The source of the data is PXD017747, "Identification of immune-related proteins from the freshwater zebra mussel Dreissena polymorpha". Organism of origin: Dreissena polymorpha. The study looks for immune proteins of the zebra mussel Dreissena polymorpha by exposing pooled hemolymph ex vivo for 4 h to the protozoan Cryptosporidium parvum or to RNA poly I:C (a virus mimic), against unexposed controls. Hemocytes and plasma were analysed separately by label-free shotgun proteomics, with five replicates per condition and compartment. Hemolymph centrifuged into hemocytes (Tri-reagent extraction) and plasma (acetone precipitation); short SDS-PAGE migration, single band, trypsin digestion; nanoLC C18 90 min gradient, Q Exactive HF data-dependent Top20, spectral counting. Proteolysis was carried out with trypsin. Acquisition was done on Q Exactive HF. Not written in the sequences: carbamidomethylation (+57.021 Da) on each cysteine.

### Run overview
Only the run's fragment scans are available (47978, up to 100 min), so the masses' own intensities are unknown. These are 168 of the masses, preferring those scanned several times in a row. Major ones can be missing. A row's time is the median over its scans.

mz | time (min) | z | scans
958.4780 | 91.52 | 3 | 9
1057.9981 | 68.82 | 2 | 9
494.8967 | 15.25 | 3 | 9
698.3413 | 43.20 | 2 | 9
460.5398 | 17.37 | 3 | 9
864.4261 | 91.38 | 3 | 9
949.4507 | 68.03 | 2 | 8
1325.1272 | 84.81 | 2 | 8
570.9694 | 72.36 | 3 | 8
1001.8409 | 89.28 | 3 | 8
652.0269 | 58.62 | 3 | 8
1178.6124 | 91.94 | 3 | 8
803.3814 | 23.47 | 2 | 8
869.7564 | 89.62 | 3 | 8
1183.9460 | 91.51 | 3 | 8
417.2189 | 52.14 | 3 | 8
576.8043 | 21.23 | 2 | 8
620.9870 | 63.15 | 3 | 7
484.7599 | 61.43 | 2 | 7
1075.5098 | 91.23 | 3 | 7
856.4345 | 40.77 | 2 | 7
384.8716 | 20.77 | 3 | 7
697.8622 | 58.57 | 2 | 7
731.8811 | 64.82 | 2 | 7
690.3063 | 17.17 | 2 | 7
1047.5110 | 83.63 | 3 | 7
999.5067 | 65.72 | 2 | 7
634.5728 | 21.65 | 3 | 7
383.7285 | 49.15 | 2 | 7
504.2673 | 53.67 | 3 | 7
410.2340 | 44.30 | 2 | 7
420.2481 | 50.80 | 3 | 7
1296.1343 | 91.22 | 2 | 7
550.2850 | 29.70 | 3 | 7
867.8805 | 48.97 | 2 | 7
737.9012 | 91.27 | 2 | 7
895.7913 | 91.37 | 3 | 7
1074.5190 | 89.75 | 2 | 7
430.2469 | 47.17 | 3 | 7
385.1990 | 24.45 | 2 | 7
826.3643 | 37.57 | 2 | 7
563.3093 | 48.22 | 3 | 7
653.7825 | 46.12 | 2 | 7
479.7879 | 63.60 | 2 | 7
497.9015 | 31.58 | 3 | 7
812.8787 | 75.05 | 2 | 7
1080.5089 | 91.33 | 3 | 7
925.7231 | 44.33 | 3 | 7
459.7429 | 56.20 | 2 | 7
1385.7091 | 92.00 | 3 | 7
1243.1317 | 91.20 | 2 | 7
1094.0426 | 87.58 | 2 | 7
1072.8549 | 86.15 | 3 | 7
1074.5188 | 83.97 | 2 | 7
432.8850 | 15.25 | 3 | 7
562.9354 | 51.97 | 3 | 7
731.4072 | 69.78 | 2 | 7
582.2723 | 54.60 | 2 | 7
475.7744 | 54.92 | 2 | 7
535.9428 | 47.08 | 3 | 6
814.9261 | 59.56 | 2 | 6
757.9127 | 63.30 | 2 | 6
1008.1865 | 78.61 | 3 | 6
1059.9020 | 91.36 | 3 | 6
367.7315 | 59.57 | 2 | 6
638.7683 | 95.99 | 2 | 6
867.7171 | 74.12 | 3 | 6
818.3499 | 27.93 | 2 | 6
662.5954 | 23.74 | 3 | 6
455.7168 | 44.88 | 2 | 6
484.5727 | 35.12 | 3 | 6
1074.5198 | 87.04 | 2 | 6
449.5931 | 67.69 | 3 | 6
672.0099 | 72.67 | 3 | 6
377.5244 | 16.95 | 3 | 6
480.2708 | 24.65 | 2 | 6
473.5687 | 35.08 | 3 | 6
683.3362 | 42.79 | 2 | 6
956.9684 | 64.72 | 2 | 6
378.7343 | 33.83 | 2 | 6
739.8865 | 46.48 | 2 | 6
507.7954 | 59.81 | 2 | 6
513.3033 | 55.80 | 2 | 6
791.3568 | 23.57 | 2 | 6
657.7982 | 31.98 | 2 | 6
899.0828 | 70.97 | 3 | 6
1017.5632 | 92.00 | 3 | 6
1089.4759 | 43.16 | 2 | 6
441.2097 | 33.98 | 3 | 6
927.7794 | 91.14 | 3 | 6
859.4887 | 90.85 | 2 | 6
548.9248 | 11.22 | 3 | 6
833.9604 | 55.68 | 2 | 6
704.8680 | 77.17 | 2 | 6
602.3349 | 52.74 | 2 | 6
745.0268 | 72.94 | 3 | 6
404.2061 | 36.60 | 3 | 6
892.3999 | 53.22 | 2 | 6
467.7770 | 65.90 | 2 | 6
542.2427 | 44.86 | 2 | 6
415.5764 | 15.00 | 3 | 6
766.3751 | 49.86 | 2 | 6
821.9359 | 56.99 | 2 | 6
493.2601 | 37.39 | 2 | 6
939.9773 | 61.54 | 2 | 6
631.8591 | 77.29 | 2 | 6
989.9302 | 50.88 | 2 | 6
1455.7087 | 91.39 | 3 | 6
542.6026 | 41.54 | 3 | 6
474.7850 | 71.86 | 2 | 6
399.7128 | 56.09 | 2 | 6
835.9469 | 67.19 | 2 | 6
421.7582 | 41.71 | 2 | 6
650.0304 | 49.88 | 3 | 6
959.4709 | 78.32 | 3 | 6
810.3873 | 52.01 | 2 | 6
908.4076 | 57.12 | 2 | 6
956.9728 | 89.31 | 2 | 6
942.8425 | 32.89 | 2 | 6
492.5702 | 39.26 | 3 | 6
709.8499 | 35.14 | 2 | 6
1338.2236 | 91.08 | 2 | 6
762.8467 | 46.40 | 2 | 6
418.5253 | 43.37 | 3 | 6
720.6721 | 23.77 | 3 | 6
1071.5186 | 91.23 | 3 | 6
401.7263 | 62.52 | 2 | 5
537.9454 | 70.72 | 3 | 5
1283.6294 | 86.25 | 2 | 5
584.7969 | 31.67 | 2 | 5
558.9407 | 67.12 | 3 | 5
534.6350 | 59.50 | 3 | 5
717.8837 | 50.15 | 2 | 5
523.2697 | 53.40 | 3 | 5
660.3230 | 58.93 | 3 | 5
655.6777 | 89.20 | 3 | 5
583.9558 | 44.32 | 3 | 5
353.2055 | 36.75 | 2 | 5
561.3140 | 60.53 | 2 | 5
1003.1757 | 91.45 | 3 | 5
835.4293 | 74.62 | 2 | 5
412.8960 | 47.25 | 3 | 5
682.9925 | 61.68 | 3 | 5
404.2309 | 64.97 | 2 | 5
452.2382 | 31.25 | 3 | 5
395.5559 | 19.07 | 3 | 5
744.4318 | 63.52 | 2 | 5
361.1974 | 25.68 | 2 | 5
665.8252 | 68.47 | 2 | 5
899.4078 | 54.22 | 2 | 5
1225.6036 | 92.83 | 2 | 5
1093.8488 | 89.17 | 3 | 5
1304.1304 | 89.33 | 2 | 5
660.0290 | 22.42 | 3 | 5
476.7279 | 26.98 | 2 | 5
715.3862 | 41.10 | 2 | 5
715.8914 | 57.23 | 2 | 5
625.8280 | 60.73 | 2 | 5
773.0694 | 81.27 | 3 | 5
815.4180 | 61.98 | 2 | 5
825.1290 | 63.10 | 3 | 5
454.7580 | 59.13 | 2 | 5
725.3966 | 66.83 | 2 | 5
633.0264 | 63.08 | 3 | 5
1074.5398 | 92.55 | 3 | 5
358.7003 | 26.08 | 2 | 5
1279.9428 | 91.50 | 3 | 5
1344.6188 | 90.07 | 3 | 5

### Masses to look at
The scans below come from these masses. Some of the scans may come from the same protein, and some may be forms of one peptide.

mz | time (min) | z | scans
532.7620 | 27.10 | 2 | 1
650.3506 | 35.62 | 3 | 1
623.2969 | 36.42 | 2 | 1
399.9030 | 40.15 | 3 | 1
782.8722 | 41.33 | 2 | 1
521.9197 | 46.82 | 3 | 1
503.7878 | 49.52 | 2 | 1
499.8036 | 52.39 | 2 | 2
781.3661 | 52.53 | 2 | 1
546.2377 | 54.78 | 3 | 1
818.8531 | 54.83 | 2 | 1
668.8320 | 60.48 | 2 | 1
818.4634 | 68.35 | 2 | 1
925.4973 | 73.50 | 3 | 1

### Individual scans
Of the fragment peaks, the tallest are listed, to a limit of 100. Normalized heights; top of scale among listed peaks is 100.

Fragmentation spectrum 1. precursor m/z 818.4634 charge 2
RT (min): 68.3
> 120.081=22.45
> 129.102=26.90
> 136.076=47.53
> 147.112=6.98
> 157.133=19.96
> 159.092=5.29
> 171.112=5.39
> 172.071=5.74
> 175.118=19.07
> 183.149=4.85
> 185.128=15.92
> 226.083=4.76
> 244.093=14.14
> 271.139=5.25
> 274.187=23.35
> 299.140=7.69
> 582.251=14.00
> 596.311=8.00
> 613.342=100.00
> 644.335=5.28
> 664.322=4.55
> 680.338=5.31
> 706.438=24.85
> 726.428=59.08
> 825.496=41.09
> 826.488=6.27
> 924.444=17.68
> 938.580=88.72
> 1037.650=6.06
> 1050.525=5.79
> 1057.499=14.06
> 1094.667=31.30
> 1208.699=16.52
Call: AIDQNGVLVIPNVQR
Posterior probability: 0.99
Source protein: Basement membrane-specific heparan sulfate proteoglycan core protein (DPMN_129146, A0A9D4H579)
Peaks accounted for:
157.133 → a2
172.071 → int NG
175.118 → y1
185.128 → b2
244.093 → int DQ
271.139 → int NGV
582.251 → b6-NH3
596.311 → y5-NH3
613.342 → y5
680.338 → b7-H2O
726.428 → y6
825.496 → y7
938.580 → y8
1037.650 → y9
1094.667 → y10
1208.699 → y11

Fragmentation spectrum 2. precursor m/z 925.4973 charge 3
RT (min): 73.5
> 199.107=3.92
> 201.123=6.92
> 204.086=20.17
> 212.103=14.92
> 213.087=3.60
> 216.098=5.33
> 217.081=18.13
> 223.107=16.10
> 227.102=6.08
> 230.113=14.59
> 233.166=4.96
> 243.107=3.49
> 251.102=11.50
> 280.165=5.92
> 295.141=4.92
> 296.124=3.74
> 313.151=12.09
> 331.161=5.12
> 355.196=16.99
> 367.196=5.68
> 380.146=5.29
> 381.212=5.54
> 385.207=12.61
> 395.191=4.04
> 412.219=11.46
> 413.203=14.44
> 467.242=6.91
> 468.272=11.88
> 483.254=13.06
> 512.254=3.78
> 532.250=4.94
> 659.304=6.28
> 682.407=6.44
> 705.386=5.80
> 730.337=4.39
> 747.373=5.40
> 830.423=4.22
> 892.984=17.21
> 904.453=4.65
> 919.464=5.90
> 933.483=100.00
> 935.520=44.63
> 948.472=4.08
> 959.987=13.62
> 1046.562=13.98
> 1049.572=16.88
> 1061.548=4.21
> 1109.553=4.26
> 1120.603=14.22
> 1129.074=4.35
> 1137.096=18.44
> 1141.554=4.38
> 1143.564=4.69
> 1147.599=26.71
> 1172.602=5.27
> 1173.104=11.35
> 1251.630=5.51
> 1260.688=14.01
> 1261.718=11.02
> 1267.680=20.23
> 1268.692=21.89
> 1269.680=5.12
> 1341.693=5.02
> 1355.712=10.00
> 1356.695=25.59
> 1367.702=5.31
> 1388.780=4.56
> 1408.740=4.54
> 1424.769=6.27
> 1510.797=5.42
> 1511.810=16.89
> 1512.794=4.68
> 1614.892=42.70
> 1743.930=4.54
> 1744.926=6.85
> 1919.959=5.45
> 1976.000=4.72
Call: QTTVAPTVTMEPEKITIPMGTTGTLR picked at isotope +1
Posterior probability: 0.90
Source protein: Basement membrane-specific heparan sulfate proteoglycan core protein (DPMN_129146, A0A9D4H579)
Peaks accounted for:
199.107 → int PT
201.123 → int TV
212.103 → b2-H2O
213.087 → b2-NH3
227.102 → int EP
230.113 → b2
313.151 → b3-H2O
331.161 → b3
355.196 → int PEK
412.219 → b4-H2O
413.203 → b4-NH3
467.242 → y9²⁺
483.254 → b5-H2O
659.304 → int PTVTME
682.407 → int PEKITI
705.386 → y7
919.464 → p-NH3³⁺
933.483 → y9
1046.562 → y10
1137.096 → y21²⁺
1141.554 → b11-H2O
1147.599 → y11
1172.602 → y22²⁺
1173.104 → y22²⁺ iso1
1260.688 → y12
1388.780 → y13
1614.892 → y15
1743.930 → y16
1744.926 → y16 iso1
1976.000 → y18

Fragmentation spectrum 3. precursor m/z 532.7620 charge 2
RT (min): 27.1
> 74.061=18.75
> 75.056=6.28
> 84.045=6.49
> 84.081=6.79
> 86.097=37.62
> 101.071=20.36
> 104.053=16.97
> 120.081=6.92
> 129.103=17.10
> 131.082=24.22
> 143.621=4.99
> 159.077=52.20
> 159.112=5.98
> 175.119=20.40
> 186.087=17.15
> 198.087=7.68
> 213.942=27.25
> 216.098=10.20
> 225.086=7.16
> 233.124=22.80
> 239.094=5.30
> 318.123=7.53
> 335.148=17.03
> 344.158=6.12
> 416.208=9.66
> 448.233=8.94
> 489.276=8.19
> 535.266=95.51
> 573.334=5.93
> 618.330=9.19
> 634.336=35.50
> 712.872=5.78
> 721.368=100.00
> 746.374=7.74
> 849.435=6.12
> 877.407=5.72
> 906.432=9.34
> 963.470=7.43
Call: TGGQSVSLCR
Posterior probability: 0.99
Source protein: Uncharacterized protein (DPMN_121882, A0A9D4GQW9)
Peaks accounted for:
74.061 → a1
84.045 → imm(Q-NH3)
86.097 → imm(L/I)
101.071 → imm(Q)
131.082 → a2
159.077 → b2
175.119 → y1
186.087 → int GQ
198.087 → b3-H2O
216.098 → b3
318.123 → y2-NH3
335.148 → y2
344.158 → b4
416.208 → y7-H2O²⁺
448.233 → y3
535.266 → y4
634.336 → y5
721.368 → y6
849.435 → y7
963.470 → y9

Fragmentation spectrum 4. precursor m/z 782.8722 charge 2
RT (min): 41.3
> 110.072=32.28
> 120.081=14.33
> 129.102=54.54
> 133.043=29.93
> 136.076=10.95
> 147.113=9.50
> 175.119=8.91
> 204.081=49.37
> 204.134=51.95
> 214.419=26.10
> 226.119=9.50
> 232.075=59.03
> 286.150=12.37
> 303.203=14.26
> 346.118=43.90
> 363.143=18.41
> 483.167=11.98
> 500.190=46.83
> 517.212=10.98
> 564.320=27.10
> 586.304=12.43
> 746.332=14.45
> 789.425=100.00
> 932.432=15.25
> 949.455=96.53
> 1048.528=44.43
Call: none found

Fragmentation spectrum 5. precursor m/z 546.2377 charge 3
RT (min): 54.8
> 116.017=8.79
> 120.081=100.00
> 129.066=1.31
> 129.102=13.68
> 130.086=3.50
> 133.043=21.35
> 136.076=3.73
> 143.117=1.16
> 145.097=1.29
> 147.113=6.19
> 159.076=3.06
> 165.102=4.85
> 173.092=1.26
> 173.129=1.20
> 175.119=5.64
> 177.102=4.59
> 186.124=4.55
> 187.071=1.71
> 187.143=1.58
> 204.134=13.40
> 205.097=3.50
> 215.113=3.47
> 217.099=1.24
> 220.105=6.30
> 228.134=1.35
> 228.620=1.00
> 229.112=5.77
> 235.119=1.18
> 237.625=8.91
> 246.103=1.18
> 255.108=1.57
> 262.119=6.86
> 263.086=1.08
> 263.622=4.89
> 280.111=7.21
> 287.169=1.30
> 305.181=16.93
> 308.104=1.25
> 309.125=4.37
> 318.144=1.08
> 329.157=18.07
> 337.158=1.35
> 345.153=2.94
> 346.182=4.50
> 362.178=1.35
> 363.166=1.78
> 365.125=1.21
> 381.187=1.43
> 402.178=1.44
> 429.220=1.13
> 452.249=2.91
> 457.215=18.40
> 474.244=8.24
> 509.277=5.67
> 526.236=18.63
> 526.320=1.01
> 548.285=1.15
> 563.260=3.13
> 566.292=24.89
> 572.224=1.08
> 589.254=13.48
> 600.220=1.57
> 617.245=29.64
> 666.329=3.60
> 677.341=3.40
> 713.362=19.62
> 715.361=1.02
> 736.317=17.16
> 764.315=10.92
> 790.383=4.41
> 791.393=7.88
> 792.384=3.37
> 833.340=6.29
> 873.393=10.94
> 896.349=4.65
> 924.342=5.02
Call: RGDQCFCFGGFTGK
Posterior probability: 0.99
Source protein: Uncharacterized protein (DPMN_121882, A0A9D4GQW9)
Peaks accounted for:
120.081 → imm(F)
129.102 → y1-H2O
130.086 → y1-NH3
133.043 → imm(C(cam))
147.113 → y1
159.076 → int TG
177.102 → int FG-CO
186.124 → y2-H2O
204.134 → y2
205.097 → int FG
220.105 → b4-H2O²⁺
229.112 → b4²⁺
262.119 → int FGG
280.111 → int CF-CO
287.169 → y3-H2O
305.181 → y3
308.104 → int CF
309.125 → b5²⁺
329.157 → b3
363.166 → int GGFT
365.125 → int CFG
429.220 → a4
452.249 → y4
457.215 → b4
509.277 → y5
548.285 → y6-H2O
566.292 → y6
589.254 → a5
600.220 → b5-NH3
617.245 → b5
713.362 → y7
736.317 → a6
764.315 → b6
873.393 → y8
896.349 → a7
924.342 → b7

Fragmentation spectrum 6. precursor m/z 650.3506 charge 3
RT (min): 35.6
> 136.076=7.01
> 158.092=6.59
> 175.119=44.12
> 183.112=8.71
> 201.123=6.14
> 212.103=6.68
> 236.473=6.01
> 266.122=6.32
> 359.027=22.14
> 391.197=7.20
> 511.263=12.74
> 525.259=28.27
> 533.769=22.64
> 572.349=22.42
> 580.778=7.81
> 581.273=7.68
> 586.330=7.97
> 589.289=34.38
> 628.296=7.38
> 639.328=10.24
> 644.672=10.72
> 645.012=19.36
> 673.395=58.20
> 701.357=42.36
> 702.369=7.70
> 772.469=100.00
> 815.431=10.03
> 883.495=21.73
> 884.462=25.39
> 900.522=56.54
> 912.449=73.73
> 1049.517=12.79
Call: SREQLSPNHQVTGNILR
Posterior probability: 0.90
Source protein: Basement membrane-specific heparan sulfate proteoglycan core protein (DPMN_129146, A0A9D4H579)
Peaks accounted for:
158.092 → y1-NH3
175.119 → y1
183.112 → int LS-H2O
201.123 → int LS
212.103 → int PN
266.122 → int HQ
391.197 → b7-NH3²⁺
525.259 → b9²⁺
572.349 → y5
580.778 → b10-NH3²⁺
589.289 → b10²⁺
644.672 → p-NH3³⁺
645.012 → p-NH3³⁺ iso1
673.395 → y6
701.357 → b6
772.469 → y7
883.495 → y8-NH3
884.462 → a8
900.522 → y8
912.449 → b8
1049.517 → b9

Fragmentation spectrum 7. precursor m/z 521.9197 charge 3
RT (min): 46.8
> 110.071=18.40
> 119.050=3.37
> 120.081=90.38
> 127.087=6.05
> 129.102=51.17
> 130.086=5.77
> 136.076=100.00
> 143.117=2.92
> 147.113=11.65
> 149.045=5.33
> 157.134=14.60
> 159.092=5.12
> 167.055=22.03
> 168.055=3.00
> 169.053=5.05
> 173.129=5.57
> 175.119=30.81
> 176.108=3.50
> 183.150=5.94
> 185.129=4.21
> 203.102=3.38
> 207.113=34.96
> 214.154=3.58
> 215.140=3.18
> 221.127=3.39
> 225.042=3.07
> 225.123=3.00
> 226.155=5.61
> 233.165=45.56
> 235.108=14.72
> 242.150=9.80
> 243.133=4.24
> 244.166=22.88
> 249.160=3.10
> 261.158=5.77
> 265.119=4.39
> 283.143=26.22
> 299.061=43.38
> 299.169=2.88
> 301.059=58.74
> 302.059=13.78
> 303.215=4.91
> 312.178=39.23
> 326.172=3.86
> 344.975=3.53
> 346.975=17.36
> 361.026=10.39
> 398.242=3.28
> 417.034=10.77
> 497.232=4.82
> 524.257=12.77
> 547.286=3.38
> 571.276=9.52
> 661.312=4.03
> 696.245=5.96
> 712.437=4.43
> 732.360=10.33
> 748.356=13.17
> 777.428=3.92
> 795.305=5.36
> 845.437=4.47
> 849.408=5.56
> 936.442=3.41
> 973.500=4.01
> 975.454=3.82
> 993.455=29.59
Call: FIYFGSTSNDEKR
Posterior probability: 0.99
Source protein: Uncharacterized protein (DPMN_121882, A0A9D4GQW9)
Peaks accounted for:
120.081 → imm(F)
136.076 → imm(Y)
175.119 → y1
233.165 → a2
261.158 → b2
303.215 → y2
497.232 → y9²⁺
547.286 → y4
748.356 → y6
849.408 → y7
936.442 → y8
975.454 → y9-H2O
993.455 → y9

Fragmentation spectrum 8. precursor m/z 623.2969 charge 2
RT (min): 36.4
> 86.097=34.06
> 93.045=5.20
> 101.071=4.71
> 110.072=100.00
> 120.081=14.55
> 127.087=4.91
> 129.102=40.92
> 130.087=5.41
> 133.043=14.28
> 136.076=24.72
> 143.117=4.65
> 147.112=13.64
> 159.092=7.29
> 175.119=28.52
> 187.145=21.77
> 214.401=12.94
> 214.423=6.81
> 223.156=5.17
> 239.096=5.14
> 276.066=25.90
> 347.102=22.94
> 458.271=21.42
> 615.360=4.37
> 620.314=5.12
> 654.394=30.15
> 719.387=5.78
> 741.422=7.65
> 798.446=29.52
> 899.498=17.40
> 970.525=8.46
Call: CDATGSPVPSVR
Posterior probability: 0.99
Source protein: Basement membrane-specific heparan sulfate proteoglycan core protein (DPMN_129146, A0A9D4H579)
Peaks accounted for:
133.043 → a1
175.119 → y1
276.066 → b2
347.102 → b3
458.271 → y4
654.394 → y6
741.422 → y7
798.446 → y8
899.498 → y9
970.525 → y10

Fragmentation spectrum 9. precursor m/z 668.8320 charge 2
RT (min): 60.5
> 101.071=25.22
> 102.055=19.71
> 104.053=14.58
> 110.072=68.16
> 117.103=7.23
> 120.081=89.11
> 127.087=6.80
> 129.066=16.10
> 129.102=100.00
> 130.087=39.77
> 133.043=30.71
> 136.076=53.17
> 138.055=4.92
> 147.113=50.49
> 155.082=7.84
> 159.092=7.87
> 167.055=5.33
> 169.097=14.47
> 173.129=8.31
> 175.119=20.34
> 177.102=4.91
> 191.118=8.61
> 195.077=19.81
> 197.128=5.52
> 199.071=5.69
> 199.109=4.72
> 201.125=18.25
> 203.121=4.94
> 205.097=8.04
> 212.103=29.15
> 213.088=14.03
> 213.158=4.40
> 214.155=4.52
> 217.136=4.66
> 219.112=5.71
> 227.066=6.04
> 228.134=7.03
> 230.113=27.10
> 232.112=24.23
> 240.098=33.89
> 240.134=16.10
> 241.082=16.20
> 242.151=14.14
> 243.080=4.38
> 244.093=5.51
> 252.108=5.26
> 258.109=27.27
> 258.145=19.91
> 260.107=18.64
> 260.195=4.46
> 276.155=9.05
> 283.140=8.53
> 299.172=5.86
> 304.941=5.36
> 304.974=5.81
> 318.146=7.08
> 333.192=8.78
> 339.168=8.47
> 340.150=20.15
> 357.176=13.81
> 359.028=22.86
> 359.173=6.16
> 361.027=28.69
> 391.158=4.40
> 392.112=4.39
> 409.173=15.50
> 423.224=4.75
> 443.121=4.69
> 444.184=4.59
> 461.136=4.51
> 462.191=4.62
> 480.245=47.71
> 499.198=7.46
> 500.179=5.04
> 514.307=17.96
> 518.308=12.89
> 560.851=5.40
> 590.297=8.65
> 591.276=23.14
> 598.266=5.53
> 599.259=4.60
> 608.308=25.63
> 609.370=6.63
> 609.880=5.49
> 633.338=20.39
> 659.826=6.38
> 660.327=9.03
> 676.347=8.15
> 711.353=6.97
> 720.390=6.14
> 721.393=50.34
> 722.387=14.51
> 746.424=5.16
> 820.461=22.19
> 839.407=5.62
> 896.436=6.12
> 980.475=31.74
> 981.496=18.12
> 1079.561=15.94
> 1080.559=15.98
Call: QEVCVLQGFEK
Posterior probability: 0.99
Source protein: Uncharacterized protein (DPMN_121882, A0A9D4GQW9)
Peaks accounted for:
101.071 → a1
102.055 → imm(E)
120.081 → imm(F)
129.102 → y1-H2O
130.087 → y1-NH3
133.043 → imm(C(cam))
147.113 → y1
177.102 → int GF-CO
205.097 → int GF
213.158 → int VL
214.155 → int LQ-CO
230.113 → a2
232.112 → int VC-CO
240.098 → b2-H2O
241.082 → b2-NH3
242.151 → int LQ
258.109 → b2
258.145 → y2-H2O
260.107 → int VC
276.155 → y2
299.172 → int LQG
339.168 → b3-H2O
340.150 → b3-NH3
357.176 → b3
359.173 → int VCV
423.224 → y3
480.245 → y4
499.198 → b4-H2O
500.179 → b4-NH3
590.297 → y5-H2O
591.276 → y5-NH3
598.266 → b5-H2O
608.308 → y5
659.826 → p-H2O²⁺
660.327 → p-NH3²⁺
711.353 → b6-H2O
721.393 → y6
820.461 → y7
839.407 → b7-H2O
896.436 → b8-H2O
980.475 → y8
1079.561 → y9
1080.559 → y9 iso1

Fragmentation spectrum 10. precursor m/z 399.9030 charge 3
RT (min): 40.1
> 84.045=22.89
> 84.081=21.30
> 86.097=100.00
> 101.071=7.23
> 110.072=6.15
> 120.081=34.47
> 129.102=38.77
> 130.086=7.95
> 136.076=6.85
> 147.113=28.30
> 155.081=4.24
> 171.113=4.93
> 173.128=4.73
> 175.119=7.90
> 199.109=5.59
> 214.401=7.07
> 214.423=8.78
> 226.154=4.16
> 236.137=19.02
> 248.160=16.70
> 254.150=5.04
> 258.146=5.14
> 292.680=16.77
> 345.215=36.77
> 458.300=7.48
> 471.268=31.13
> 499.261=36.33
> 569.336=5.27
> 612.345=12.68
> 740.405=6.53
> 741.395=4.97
Call: ADRGVIQLPTK
Posterior probability: 0.98
Source protein: Uncharacterized protein (DPMN_121882, A0A9D4GQW9)
Peaks accounted for:
84.045 → imm(Q-NH3)
84.081 → imm(K-NH3)
86.097 → imm(L/I)
101.071 → imm(Q)
129.102 → y1-H2O
130.086 → y1-NH3
147.113 → y1
171.113 → int PT-CO
199.109 → int PT
248.160 → y2
345.215 → y3
458.300 → y4
471.268 → a5
499.261 → b5
569.336 → y5-NH3
612.345 → b6
740.405 → b7

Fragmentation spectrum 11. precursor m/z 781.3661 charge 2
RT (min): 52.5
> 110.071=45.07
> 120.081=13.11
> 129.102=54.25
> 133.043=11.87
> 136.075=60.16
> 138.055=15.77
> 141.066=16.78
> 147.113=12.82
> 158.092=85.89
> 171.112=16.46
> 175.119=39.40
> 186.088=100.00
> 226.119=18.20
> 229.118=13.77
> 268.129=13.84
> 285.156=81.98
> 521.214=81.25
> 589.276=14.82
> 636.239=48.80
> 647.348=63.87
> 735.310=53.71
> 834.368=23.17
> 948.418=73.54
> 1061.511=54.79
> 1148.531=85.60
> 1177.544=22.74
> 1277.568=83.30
Call: NAVESLNVVDCGER
Posterior probability: 0.99
Source protein: Basement membrane-specific heparan sulfate proteoglycan core protein (DPMN_129146, A0A9D4H579)
Peaks accounted for:
133.043 → imm(C(cam))
158.092 → a2
171.112 → int AV
175.119 → y1
186.088 → b2
229.118 → int VE
268.129 → b3-NH3
285.156 → b3
521.214 → y4
636.239 → y5
735.310 → y6
834.368 → y7
948.418 → y8
1061.511 → y9
1148.531 → y10
1277.568 → y11

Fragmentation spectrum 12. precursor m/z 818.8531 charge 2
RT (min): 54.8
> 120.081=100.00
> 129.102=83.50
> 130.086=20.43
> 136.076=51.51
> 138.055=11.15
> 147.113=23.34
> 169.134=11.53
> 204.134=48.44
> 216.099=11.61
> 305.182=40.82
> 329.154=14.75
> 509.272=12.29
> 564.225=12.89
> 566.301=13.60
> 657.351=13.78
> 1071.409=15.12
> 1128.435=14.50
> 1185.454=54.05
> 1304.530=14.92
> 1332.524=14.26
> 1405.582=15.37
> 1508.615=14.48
The same neutral mass as scan 5, at another charge and at about the same time. Shared peaks include scan 5's b3, y1, y2, y3 and y5.
Call: RGDQCFCFGGFTGK
Posterior probability: 0.99
Source protein: Uncharacterized protein (DPMN_121882, A0A9D4GQW9)
Peaks accounted for:
120.081 → imm(F)
129.102 → y1-H2O
130.086 → y1-NH3
147.113 → y1
204.134 → y2
305.182 → y3
329.154 → b3
509.272 → y5
1071.409 → b8
1128.435 → b9
1185.454 → b10
1304.530 → a11
1332.524 → b11

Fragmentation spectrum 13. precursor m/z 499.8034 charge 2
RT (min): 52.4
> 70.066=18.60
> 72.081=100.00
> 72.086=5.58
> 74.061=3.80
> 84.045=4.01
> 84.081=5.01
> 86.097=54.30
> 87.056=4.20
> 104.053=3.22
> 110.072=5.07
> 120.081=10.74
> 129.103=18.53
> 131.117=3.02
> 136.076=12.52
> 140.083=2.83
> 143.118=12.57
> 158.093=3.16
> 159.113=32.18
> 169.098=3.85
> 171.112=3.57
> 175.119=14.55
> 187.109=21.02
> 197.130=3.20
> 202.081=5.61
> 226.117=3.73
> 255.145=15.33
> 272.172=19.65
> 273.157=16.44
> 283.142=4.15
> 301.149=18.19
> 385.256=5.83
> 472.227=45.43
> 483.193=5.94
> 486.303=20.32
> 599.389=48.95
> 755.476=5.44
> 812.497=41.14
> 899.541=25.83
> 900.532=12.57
Call: VSGGVLTIPR
Posterior probability: 0.99
Source protein: Basement membrane-specific heparan sulfate proteoglycan core protein (DPMN_129146, A0A9D4H579)
Peaks accounted for:
70.066 → imm(P)
72.081 → imm(V)
74.061 → imm(T)
86.097 → imm(L/I)
158.093 → y1-NH3
159.113 → a2
169.098 → b2-H2O
175.119 → y1
187.109 → b2
202.081 → int SGG
226.117 → b3-H2O
255.145 → y2-NH3
272.172 → y2
273.157 → a4
283.142 → b4-H2O
301.149 → b4
385.256 → y3
486.303 → y4
599.389 → y5
755.476 → y7
812.497 → y8
899.541 → y9

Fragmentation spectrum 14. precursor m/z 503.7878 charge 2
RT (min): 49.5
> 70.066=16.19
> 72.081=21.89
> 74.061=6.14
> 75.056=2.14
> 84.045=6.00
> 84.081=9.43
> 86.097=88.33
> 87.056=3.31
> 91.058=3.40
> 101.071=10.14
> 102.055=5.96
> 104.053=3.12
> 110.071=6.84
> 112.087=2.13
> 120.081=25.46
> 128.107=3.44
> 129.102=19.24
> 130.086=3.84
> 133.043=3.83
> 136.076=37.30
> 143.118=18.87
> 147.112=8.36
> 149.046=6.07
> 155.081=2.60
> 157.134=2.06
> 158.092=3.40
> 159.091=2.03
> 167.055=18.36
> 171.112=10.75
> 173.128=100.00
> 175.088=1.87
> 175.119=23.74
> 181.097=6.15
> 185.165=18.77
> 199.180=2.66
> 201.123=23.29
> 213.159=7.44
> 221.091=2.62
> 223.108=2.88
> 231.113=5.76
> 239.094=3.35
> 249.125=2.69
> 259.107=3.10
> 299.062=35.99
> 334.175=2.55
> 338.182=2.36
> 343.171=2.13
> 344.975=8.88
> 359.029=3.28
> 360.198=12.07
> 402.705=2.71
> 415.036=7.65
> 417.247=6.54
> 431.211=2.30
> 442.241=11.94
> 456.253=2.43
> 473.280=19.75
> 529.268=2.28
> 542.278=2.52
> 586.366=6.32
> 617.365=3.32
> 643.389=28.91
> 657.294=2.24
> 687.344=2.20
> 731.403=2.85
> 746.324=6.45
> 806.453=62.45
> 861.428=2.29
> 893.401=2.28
Call: TVYGIIGQR
Posterior probability: 0.99
Source protein: Basement membrane-specific heparan sulfate proteoglycan core protein (DPMN_129146, A0A9D4H579)
Peaks accounted for:
72.081 → imm(V)
74.061 → a1
84.045 → imm(Q-NH3)
86.097 → imm(L/I)
101.071 → imm(Q)
112.087 → imm(R-NH3)
136.076 → imm(Y)
143.118 → int GI-CO
158.092 → y1-NH3
171.112 → int GI
173.128 → a2
175.119 → y1
201.123 → b2
221.091 → int YG
334.175 → int YGI
343.171 → y3-NH3
360.198 → y3
456.253 → y4-NH3
473.280 → y4
586.366 → y5
643.389 → y6
806.453 → y7

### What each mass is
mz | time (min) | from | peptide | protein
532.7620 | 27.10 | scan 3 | TGGQSVSLCR | Uncharacterized protein (A0A9D4GQW9)
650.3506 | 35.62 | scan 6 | SREQLSPNHQVTGNILR | Basement membrane-specific heparan sulfate proteoglycan core protein (A0A9D4H579)
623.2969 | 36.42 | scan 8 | CDATGSPVPSVR | Basement membrane-specific heparan sulfate proteoglycan core protein (A0A9D4H579)
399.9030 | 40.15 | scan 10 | ADRGVIQLPTK | Uncharacterized protein (A0A9D4GQW9)
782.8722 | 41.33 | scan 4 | unknown | -
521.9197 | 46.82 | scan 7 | FIYFGSTSNDEKR | Uncharacterized protein (A0A9D4GQW9)
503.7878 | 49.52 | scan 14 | TVYGIIGQR | Basement membrane-specific heparan sulfate proteoglycan core protein (A0A9D4H579)
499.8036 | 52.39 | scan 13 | VSGGVLTIPR | Basement membrane-specific heparan sulfate proteoglycan core protein (A0A9D4H579)
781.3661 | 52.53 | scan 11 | NAVESLNVVDCGER | Basement membrane-specific heparan sulfate proteoglycan core protein (A0A9D4H579)
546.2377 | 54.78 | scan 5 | RGDQCFCFGGFTGK | Uncharacterized protein (A0A9D4GQW9)
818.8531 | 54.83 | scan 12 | RGDQCFCFGGFTGK | Uncharacterized protein (A0A9D4GQW9)
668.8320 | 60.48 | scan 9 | QEVCVLQGFEK | Uncharacterized protein (A0A9D4GQW9)
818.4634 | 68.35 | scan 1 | AIDQNGVLVIPNVQR | Basement membrane-specific heparan sulfate proteoglycan core protein (A0A9D4H579)
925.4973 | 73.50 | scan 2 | QTTVAPTVTMEPEKITIPMGTTGTLR picked at isotope +1 | Basement membrane-specific heparan sulfate proteoglycan core protein (A0A9D4H579)

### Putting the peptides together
- Scans 1, 2, 6, 8, 11, 13 and 14: 7 peptides of Basement membrane-specific heparan sulfate proteoglycan core protein (DPMN_129146, A0A9D4H579). These scans cover residues 17-31, 111-120, 245-270, 286-302, 439-447, 727-738 and 1396-1409 of its 1672 residues.
- Scans 3, 5, 7, 9, 10 and 12: 5 peptides of Uncharacterized protein (DPMN_121882, A0A9D4GQW9). These scans cover residues 45-55, 198-210, 292-302, 326-339 and 365-374 of its 396 residues.